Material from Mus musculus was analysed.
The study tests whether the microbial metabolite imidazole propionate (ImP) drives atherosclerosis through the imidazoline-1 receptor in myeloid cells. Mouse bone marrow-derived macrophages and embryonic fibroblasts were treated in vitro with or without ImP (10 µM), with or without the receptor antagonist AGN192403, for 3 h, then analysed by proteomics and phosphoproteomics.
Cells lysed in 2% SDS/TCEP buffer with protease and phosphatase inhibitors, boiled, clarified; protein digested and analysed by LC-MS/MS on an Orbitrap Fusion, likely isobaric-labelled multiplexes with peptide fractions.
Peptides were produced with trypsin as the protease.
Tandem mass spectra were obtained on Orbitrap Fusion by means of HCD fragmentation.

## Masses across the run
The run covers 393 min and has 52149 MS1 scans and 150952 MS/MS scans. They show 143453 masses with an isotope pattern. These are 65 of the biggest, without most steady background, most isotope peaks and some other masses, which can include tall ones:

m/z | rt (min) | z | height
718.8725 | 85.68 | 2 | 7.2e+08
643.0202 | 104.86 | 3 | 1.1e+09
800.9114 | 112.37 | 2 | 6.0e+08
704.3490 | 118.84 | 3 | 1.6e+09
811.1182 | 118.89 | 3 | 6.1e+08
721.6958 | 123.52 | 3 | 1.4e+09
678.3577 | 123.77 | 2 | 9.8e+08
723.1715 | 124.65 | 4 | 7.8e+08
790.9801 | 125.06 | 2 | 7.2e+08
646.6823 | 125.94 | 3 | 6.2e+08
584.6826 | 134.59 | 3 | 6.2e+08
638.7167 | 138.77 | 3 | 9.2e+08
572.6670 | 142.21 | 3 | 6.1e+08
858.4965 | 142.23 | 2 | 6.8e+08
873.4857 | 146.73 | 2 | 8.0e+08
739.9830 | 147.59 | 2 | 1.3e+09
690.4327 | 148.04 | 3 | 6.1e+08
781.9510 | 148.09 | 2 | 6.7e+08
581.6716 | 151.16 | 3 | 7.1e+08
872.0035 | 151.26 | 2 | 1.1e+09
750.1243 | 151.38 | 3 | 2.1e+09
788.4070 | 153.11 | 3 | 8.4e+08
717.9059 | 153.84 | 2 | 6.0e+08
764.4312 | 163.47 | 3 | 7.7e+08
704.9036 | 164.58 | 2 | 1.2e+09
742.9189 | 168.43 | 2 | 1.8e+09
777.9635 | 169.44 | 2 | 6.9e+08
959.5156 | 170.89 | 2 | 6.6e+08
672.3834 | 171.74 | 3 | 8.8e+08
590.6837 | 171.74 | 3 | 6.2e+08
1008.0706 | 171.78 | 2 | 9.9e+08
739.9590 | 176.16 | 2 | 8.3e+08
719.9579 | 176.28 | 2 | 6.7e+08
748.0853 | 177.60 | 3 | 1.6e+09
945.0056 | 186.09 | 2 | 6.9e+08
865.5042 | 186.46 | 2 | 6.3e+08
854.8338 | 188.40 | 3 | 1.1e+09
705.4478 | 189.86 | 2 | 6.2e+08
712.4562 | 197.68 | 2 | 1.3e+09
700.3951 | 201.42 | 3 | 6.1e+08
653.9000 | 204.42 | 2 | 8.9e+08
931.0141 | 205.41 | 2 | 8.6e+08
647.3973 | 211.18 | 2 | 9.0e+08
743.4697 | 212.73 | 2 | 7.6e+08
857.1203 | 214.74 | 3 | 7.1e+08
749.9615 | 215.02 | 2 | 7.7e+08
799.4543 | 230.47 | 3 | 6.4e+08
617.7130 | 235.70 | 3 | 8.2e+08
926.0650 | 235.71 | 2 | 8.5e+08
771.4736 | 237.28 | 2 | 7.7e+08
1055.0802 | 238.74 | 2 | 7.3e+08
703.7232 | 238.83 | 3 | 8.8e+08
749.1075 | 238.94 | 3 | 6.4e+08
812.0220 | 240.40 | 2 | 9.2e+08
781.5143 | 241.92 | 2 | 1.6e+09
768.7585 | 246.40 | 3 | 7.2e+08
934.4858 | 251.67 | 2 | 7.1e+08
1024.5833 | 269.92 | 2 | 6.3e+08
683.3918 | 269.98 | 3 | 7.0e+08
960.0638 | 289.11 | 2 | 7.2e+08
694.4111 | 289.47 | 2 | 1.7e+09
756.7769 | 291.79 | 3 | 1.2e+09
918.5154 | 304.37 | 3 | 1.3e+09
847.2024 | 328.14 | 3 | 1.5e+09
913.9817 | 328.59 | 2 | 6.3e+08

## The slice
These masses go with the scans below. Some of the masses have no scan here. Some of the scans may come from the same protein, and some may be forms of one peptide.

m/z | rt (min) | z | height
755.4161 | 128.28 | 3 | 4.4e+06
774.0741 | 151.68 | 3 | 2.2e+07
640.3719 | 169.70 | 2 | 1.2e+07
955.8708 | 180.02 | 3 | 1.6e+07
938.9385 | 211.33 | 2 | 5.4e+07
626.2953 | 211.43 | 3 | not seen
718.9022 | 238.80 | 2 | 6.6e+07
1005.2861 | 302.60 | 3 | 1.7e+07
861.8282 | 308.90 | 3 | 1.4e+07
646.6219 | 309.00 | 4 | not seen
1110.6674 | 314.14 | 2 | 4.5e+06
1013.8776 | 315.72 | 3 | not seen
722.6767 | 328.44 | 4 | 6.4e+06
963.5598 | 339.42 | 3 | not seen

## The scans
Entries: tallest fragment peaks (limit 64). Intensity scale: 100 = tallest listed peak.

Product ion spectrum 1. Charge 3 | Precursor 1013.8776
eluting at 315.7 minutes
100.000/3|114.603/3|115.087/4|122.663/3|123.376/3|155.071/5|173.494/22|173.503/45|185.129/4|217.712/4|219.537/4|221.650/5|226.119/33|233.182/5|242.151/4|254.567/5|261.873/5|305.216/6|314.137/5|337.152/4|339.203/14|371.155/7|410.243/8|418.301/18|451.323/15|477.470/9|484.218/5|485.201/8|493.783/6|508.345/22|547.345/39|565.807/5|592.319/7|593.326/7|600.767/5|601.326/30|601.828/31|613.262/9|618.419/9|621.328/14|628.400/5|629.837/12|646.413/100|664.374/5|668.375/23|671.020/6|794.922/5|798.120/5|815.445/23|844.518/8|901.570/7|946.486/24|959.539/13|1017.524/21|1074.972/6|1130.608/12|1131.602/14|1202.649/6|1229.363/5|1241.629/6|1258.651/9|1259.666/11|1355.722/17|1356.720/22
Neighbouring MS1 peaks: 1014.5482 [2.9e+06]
ID: (tmtpro)-LEVPTDGNAGLLAEPQIAMFC(cam)GK(tmtpro)
Probability: 99%
Protein: Amyloid-beta precursor protein (App, P12023)
Ion assignments:
  185.129 internal-LA
  226.119 internal-PQ
  242.151 internal-QI
  305.216 whole tag
  314.137 internal-PTD
  339.203 internal-PQI
  371.155 internal-PTDG
  410.243 internal-PQIA
  418.301 b1
  451.323 y1
  485.201 internal-PTDGN
  508.345 y2
  547.345 b2
  565.807 y7++
  618.419 a3
  621.328 y8-NH3++
  628.400 b3-H2O
  629.837 y8++
  646.413 b3
  668.375 y3
  815.445 y4
  844.518 b5
  946.486 y5
  959.539 b6
  1017.524 y6
  1130.608 b8
  1131.602 b8 iso1
  1241.629 b10-NH3
  1355.722 y9
  1356.720 y9 iso1

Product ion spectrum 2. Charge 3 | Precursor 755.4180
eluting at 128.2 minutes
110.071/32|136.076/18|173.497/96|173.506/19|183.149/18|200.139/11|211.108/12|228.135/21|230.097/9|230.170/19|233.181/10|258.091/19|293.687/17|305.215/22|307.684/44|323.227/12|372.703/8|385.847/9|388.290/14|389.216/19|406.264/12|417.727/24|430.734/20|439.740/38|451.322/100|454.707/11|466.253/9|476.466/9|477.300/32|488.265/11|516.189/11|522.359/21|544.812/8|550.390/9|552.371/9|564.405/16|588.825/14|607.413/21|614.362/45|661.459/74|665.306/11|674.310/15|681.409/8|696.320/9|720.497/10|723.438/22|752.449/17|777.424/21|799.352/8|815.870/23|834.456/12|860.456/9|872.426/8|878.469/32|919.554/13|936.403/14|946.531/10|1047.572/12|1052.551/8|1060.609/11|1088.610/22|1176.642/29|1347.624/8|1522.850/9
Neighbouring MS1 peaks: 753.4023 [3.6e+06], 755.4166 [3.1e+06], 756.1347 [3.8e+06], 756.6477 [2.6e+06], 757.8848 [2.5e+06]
ID: (tmtpro)-TAHYTPLPC(cam)GSNPLK(tmtpro)
Probability: 99%
Protein: H/ACA ribonucleoprotein complex subunit DKC1 (Dkc1, Q9ESX5)
Ion assignments:
  110.071 Imm-H
  136.076 Imm-Y
  230.097 internal-PC(cam)-CO
  258.091 internal-PC(cam)
  305.215 whole tag
  307.684 b3++
  389.216 b4++
  406.264 b1
  430.734 b5-H2O++
  439.740 b5++
  451.322 y1
  477.300 b2
  488.265 b6++
  516.189 internal-PC(cam)GSN
  544.812 b7++
  564.405 y2
  588.825 y8++
  614.362 b3
  661.459 y3
  777.424 b4
  860.456 b5-H2O
  878.469 b5
  919.554 y6
  1060.609 a7
  1088.610 b7
  1176.642 y8

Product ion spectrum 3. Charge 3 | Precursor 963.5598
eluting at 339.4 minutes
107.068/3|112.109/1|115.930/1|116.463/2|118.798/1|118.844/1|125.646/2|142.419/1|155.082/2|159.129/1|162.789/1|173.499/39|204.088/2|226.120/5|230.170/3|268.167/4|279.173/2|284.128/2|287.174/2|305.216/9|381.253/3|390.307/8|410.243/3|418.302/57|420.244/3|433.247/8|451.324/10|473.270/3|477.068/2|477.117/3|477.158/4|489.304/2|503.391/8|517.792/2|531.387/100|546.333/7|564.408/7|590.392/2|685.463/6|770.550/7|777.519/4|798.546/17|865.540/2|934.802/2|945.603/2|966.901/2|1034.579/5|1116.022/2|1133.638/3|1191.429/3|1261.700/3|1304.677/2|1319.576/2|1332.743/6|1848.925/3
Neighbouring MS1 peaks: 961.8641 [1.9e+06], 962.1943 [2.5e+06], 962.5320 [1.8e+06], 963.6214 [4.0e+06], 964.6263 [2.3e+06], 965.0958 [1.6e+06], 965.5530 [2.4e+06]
ID: (tmtpro)-N(deam)TLVTEAVQAPQLAAEAVNVIK(tmtpro)
Probability: 90%
Protein: H/ACA ribonucleoprotein complex subunit DKC1 (Dkc1, Q9ESX5)
Ion assignments:
  305.216 whole tag
  420.244 b1
  451.324 y1
  564.408 y2
  777.519 y4
  1034.579 b7
  1133.638 b8
  1261.700 b9
  1332.743 b10

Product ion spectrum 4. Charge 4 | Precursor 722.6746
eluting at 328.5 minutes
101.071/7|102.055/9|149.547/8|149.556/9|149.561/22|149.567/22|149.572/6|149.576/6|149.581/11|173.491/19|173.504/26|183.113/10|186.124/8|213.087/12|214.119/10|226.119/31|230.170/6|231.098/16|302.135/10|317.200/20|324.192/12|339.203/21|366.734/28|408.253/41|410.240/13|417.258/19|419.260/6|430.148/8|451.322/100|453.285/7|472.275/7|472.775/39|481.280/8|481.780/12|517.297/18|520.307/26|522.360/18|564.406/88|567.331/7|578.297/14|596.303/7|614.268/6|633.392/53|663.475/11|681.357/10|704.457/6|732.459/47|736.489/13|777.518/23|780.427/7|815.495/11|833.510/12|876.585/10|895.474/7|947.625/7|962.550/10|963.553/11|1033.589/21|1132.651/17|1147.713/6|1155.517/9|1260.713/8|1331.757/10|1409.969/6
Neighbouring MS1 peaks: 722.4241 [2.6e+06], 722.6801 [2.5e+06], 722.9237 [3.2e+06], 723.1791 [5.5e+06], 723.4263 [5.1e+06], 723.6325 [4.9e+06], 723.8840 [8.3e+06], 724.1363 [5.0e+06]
Relative to scan 3, this peptide measures about 0.99 Da lighter. Recurring here: scan 3's y1, y2 and y4. Moved by the same mass: that scan's b1 to 419.260, b7 to 1033.589, b8 to 1132.651, b9 to 1260.713, b10 to 1331.757.
ID: (tmtpro)-NTLVTEAVQAPQLAAEAVNVIK(tmtpro)
Probability: 99%
Protein: H/ACA ribonucleoprotein complex subunit DKC1 (Dkc1, Q9ESX5)
Ion assignments:
  101.071 Imm-Q
  102.055 Imm-E
  186.124 internal-VN-CO
  213.087 internal-TE-H2O
  214.119 internal-VN
  226.119 internal-PQ
  231.098 internal-TE
  302.135 internal-TEA
  339.203 internal-PQL
  410.240 internal-APQL
  419.260 b1
  451.322 y1
  481.280 internal-PQLAA
  520.307 b2
  564.406 y2
  633.392 b3
  663.475 y3
  732.459 b4
  777.518 y4
  815.495 b5-H2O
  833.510 b5
  876.585 y5
  947.625 y6
  962.550 b6
  963.553 b6 iso1
  1033.589 b7
  1132.651 b8
  1147.713 y8
  1260.713 b9
  1331.757 b10

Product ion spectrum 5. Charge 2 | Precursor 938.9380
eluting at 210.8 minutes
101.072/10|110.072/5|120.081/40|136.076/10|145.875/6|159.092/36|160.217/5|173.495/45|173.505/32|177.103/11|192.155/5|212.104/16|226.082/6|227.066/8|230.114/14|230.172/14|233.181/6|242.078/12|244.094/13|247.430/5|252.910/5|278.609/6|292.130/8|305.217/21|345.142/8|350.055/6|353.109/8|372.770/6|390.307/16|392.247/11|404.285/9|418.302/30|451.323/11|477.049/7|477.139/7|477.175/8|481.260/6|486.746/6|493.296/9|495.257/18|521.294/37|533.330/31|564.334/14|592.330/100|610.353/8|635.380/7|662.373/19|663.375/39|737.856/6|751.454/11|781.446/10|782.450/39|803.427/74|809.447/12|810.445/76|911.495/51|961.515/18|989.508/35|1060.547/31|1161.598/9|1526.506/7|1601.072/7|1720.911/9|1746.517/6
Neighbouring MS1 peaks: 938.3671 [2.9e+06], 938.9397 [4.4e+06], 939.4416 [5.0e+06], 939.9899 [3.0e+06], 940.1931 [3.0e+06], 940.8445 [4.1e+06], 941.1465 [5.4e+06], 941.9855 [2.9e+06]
ID: (tmtpro)-SEAPNWATQDSGFY
Probability: 99%
Protein: Eukaryotic translation initiation factor 3 subunit E (Eif3e, P60229)
Ion assignments:
  101.072 Imm-Q
  120.081 Imm-F
  136.076 Imm-Y
  159.092 Imm-W
  292.130 internal-SGF
  305.217 whole tag
  345.142 internal-TQD
  392.247 b1
  493.296 a2
  521.294 b2
  564.334 a3
  592.330 b3
  803.427 b5
  961.515 a6
  989.508 b6
  1060.547 b7
  1161.598 b8

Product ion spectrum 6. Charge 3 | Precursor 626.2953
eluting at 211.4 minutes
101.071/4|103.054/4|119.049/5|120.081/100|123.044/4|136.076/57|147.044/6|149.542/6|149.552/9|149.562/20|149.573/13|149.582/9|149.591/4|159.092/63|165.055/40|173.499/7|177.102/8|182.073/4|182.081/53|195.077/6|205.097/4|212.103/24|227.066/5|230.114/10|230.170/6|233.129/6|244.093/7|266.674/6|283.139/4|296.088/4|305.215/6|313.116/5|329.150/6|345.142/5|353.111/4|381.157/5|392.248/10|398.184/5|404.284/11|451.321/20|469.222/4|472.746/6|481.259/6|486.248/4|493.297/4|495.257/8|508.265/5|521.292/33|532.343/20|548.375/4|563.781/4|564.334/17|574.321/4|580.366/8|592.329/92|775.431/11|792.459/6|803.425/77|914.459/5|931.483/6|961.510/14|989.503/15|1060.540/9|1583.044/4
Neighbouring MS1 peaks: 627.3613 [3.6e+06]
Same neutral mass as scan 5, in a different charge state. The peaks in common include that scan's b1, b2, b3, b5, b6 and b7.
ID: (tmtpro)-SEAPNWATQDSGFY
Probability: 99%
Protein: Eukaryotic translation initiation factor 3 subunit E (Eif3e, P60229)
Ion assignments:
  101.071 Imm-Q
  120.081 Imm-F
  136.076 Imm-Y
  159.092 Imm-W
  177.102 internal-GF-CO
  182.081 y1
  205.097 internal-GF
  212.103 internal-PN
  230.114 internal-TQ
  244.093 internal-QD
  283.139 internal-APN
  305.215 whole tag
  329.150 y2
  345.142 internal-TQD
  392.248 b1
  398.184 internal-PNW
  469.222 internal-APNW
  493.297 a2
  521.292 b2
  564.334 a3
  574.321 b3-H2O
  592.329 b3
  775.431 a5
  803.425 b5
  961.510 a6
  989.503 b6
  1060.540 b7

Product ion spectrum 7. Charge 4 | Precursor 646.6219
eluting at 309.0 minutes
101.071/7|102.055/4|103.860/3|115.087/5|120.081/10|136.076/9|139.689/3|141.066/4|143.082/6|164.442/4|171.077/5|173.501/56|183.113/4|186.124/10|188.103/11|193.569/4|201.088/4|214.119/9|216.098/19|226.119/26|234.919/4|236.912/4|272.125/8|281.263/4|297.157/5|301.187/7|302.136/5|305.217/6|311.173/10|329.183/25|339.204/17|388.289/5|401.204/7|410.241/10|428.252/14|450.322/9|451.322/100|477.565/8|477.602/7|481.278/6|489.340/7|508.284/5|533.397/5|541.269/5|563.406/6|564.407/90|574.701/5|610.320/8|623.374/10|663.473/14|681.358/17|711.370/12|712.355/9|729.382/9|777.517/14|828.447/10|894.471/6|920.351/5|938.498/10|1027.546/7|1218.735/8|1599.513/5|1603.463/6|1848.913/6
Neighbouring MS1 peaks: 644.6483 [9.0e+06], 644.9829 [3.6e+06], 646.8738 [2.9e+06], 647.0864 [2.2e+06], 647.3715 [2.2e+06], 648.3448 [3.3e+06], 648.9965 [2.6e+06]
Compared with scan 4, this peptide measures about 304.21 Da lighter. The peaks in common include scan 4's y1, y2, y3 and y4. Moved by the same mass: that scan's b2 to 216.098, b3 to 329.183, b4 to 428.252, b7 to 729.382, b8 to 828.447.
ID: NTLVTEAVQAPQLAAEAVNVIK(tmtpro)
Probability: 99%
Protein: H/ACA ribonucleoprotein complex subunit DKC1 (Dkc1, Q9ESX5)
Ion assignments:
  101.071 Imm-Q
  102.055 Imm-E
  115.087 internal-AA-CO
  143.082 internal-AA
  186.124 internal-VN-CO
  188.103 a2
  201.088 internal-EA
  214.119 internal-VN
  216.098 b2
  226.119 internal-PQ
  272.125 internal-AAE
  297.157 internal-QAP
  301.187 a3
  302.136 internal-TEA
  305.217 whole tag
  311.173 b3-H2O
  329.183 b3
  339.204 internal-PQL
  401.204 internal-VTEA
  410.241 b4-H2O
  428.252 b4
  451.322 y1
  481.278 internal-PQLAA
  564.407 y2
  610.320 internal-PQLAAE
  663.473 y3
  711.370 b7-H2O
  712.355 b7-NH3
  729.382 b7
  777.517 y4
  828.447 b8
  938.498 b9-H2O
  1027.546 b10
  1218.735 y9

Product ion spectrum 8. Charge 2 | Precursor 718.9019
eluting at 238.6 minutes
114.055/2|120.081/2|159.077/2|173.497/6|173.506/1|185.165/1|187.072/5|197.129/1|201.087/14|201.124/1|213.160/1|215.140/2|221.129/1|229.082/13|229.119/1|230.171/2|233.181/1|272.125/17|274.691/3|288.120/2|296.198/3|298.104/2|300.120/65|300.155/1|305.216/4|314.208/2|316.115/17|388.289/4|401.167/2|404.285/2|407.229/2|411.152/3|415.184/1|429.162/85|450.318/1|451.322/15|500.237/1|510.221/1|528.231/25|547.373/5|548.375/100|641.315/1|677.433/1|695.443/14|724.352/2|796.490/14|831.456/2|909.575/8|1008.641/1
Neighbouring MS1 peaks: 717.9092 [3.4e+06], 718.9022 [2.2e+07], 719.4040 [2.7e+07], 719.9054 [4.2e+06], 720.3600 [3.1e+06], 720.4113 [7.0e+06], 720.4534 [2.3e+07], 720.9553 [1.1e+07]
ID: (ac)-ADAEVITFPK(tmtpro)
Probability: 99%
Protein: H/ACA ribonucleoprotein complex subunit DKC1 (Dkc1, Q9ESX5)
Ion assignments:
  114.055 b1
  120.081 Imm-F
  159.077 internal-DA-CO
  185.165 internal-VI-CO
  187.072 internal-DA
  197.129 internal-IT-H2O
  201.087 a2
  201.124 internal-EV-CO
  213.160 internal-VI
  215.140 internal-IT
  229.082 b2
  229.119 internal-EV
  272.125 a3
  296.198 internal-VIT-H2O
  298.104 internal-DAE-H2O
  300.120 b3
  300.155 internal-AEV
  305.216 whole tag
  314.208 internal-VIT
  316.115 internal-DAE
  401.167 a4
  411.152 b4-H2O
  415.184 internal-DAEV
  429.162 b4
  451.322 y1
  500.237 a5
  510.221 b5-H2O
  528.231 b5
  548.375 y2
  641.315 b6
  677.433 y3-H2O
  695.443 y3
  724.352 b7-H2O
  796.490 y4
  909.575 y5
  1008.641 y6

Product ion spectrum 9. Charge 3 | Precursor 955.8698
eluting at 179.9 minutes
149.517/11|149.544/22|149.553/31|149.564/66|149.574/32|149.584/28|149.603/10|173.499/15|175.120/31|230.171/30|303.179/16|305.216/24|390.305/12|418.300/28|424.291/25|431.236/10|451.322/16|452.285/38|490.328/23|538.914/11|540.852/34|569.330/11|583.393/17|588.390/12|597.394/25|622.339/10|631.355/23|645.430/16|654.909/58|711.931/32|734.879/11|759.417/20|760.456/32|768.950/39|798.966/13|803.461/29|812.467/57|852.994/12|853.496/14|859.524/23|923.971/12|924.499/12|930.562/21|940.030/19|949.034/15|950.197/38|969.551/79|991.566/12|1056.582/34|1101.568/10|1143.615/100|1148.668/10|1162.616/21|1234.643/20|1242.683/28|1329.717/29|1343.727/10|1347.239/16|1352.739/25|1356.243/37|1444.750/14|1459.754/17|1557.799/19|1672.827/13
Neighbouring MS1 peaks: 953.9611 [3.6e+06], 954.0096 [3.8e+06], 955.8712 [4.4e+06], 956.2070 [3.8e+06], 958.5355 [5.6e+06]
ID: (tmtpro)-LK(tmtpro)ETIDNNSVSSPLQSLQQR
Probability: 99%
Protein: Eukaryotic translation initiation factor 3 subunit E (Eif3e, P60229)
Ion assignments:
  175.120 y1
  303.179 y2
  305.216 whole tag
  390.305 a1
  418.300 b1
  431.236 y3
  490.328 b3++
  540.852 b4++
  588.390 b5-H2O++
  597.394 b5++
  631.355 y5
  654.909 b6++
  711.931 b7++
  759.417 y6
  768.950 b8++
  803.461 b9-H2O++
  812.467 b9++
  852.994 b10-H2O++
  853.496 b10-NH3++
  940.030 b12-H2O++
  949.034 b12++
  950.197 prec-NH3+++
  969.551 y8
  1056.582 y9
  1143.615 y10
  1242.683 y11
  1329.717 y12
  1557.799 y14
  1672.827 y15

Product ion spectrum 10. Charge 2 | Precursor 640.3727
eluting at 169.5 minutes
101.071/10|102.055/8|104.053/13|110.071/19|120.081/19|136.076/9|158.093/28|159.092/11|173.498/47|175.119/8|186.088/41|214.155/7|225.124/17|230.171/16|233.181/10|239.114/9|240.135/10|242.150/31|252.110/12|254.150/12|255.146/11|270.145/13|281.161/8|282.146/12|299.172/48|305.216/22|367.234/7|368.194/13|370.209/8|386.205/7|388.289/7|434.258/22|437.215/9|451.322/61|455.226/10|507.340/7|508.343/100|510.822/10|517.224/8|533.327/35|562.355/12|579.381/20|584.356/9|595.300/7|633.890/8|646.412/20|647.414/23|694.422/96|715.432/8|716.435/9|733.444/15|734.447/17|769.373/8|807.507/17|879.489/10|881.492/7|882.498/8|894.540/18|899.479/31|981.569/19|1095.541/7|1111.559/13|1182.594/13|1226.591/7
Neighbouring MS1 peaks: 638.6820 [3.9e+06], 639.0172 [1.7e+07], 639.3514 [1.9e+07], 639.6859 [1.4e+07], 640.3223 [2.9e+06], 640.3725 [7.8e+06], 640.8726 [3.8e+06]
ID: NALSSLWGK(tmtpro)
Probability: 99%
Protein: Eukaryotic translation initiation factor 3 subunit E (Eif3e, P60229)
Ion assignments:
  158.093 a2
  159.092 Imm-W
  186.088 b2
  281.161 b3-H2O
  282.146 b3-NH3
  299.172 b3
  305.216 whole tag
  368.194 b4-H2O
  386.205 b4
  451.322 y1
  455.226 b5-H2O
  508.343 y2
  694.422 y3
  807.507 y4
  894.540 y5
  981.569 y6

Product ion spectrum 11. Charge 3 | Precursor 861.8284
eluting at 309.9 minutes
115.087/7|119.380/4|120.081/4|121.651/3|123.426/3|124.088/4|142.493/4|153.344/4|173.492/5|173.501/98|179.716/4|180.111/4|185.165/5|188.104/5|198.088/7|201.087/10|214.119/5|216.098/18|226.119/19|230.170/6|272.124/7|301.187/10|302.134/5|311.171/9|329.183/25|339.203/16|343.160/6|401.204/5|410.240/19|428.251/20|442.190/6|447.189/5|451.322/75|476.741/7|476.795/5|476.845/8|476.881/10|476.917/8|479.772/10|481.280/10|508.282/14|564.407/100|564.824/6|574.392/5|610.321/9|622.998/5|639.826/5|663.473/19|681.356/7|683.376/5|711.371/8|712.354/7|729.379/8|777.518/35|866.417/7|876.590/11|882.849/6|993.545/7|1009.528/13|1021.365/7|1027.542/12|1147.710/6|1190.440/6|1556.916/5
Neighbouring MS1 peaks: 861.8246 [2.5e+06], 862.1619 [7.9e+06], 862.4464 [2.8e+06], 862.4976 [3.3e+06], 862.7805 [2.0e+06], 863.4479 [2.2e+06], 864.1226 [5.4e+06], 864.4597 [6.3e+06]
Same neutral mass as scan 7, in a different charge state. Recurring here: that scan's b3, b4, b7, b10, y1, y2, y3 and y4.
ID: NTLVTEAVQAPQLAAEAVNVIK(tmtpro)
Probability: 99%
Protein: H/ACA ribonucleoprotein complex subunit DKC1 (Dkc1, Q9ESX5)
Ion assignments:
  188.104 a2
  198.088 b2-H2O
  201.087 internal-EA
  214.119 internal-VN
  216.098 b2
  226.119 internal-PQ
  272.124 internal-AAE
  301.187 a3
  302.134 internal-TEA
  311.171 b3-H2O
  329.183 b3
  339.203 internal-PQL
  343.160 internal-AAEA
  401.204 internal-VTEA
  410.240 b4-H2O
  428.251 b4
  451.322 y1
  481.280 internal-PQLAA
  564.407 y2
  610.321 internal-PQLAAE
  663.473 y3
  711.371 b7-H2O
  712.354 b7-NH3
  729.379 b7
  777.518 y4
  876.590 y5
  1009.528 b10-H2O
  1027.542 b10
  1147.710 y8

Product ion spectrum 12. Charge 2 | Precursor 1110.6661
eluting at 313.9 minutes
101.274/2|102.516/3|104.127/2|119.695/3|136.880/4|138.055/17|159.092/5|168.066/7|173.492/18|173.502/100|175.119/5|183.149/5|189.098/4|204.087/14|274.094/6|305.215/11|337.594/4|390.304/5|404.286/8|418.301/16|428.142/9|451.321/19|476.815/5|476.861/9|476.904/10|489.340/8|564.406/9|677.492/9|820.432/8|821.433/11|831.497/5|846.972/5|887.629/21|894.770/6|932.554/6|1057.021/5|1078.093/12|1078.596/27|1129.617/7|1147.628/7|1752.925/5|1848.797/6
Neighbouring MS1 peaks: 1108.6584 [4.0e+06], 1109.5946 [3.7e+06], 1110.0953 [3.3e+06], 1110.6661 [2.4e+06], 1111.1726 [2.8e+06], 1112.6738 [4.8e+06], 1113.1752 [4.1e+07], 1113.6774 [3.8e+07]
ID: (tmtpro)-VAQLDTSQWPLLLK(tmtpro)
Probability: 99%
Protein: H/ACA ribonucleoprotein complex subunit DKC1 (Dkc1, Q9ESX5)
Ion assignments:
  159.092 Imm-W
  305.215 whole tag
  404.286 b1
  451.321 y1
  564.406 y2
  677.492 y3
  831.497 b5
  887.629 y5
  932.554 b6
  1129.617 b8-H2O
  1147.628 b8

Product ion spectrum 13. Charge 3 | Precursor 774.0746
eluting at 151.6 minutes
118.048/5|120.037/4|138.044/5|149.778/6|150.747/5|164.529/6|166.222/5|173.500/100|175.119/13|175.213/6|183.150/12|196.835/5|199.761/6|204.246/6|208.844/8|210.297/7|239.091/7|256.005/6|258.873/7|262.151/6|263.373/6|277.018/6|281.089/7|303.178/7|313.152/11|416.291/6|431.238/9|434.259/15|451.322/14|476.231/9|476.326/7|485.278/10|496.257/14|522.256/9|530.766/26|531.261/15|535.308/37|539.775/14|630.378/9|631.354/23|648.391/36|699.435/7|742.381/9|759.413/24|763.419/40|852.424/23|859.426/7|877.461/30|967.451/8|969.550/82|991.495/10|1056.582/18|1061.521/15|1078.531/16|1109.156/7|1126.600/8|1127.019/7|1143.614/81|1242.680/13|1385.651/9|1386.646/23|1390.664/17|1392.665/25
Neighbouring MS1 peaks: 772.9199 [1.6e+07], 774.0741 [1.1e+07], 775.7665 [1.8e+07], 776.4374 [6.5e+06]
Compared with scan 9, the neutral mass is about 545.39 Da lighter. Recurring here: scan 9's y2, y3, y5, y6, y8, y9, y10 and y11.
ID: (tmtpro)-ETIDNNSVSSPLQSLQQR
Probability: 99%
Protein: Eukaryotic translation initiation factor 3 subunit E (Eif3e, P60229)
Ion assignments:
  175.119 y1
  303.178 y2
  431.238 y3
  434.259 b1
  485.278 y8++
  535.308 b2
  630.378 b3-H2O
  631.354 y5
  648.391 b3
  742.381 y6-NH3
  759.413 y6
  763.419 b4
  877.461 b5
  969.550 y8
  991.495 b6
  1056.582 y9
  1078.531 b7
  1143.614 y10
  1242.680 y11

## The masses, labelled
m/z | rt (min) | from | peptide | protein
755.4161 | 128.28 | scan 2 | (tmtpro)-TAHYTPLPC(cam)GSNPLK(tmtpro) | Dkc1
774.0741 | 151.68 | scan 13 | (tmtpro)-ETIDNNSVSSPLQSLQQR | Eif3e
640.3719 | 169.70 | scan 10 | NALSSLWGK(tmtpro) | Eif3e
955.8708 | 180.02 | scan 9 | (tmtpro)-LK(tmtpro)ETIDNNSVSSPLQSLQQR | Eif3e
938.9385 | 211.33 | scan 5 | (tmtpro)-SEAPNWATQDSGFY | Eif3e
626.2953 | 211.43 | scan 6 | (tmtpro)-SEAPNWATQDSGFY | Eif3e
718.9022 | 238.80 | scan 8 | (ac)-ADAEVITFPK(tmtpro) | Dkc1
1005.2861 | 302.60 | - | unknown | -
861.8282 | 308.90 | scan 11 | NTLVTEAVQAPQLAAEAVNVIK(tmtpro) | Dkc1
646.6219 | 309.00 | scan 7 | NTLVTEAVQAPQLAAEAVNVIK(tmtpro) | Dkc1
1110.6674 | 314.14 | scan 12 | (tmtpro)-VAQLDTSQWPLLLK(tmtpro) | Dkc1
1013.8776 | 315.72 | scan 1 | (tmtpro)-LEVPTDGNAGLLAEPQIAMFC(cam)GK(tmtpro) | App
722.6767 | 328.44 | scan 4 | (tmtpro)-NTLVTEAVQAPQLAAEAVNVIK(tmtpro) | Dkc1
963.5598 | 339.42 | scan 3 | (tmtpro)-N(deam)TLVTEAVQAPQLAAEAVNVIK(tmtpro) | Dkc1

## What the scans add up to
- Scans 2, 3, 4, 7, 8, 11 and 12: 4 peptides of H/ACA ribonucleoprotein complex subunit DKC1 (Dkc1, Q9ESX5). These scans cover residues 2-11, 44-57, 66-80 and 425-446 of its 509 residues.
- Scans 5, 6, 9, 10 and 13: 4 peptides of Eukaryotic translation initiation factor 3 subunit E (Eif3e, P60229). These scans cover residues 164-172, 192-211 and 432-445 of its 445 residues.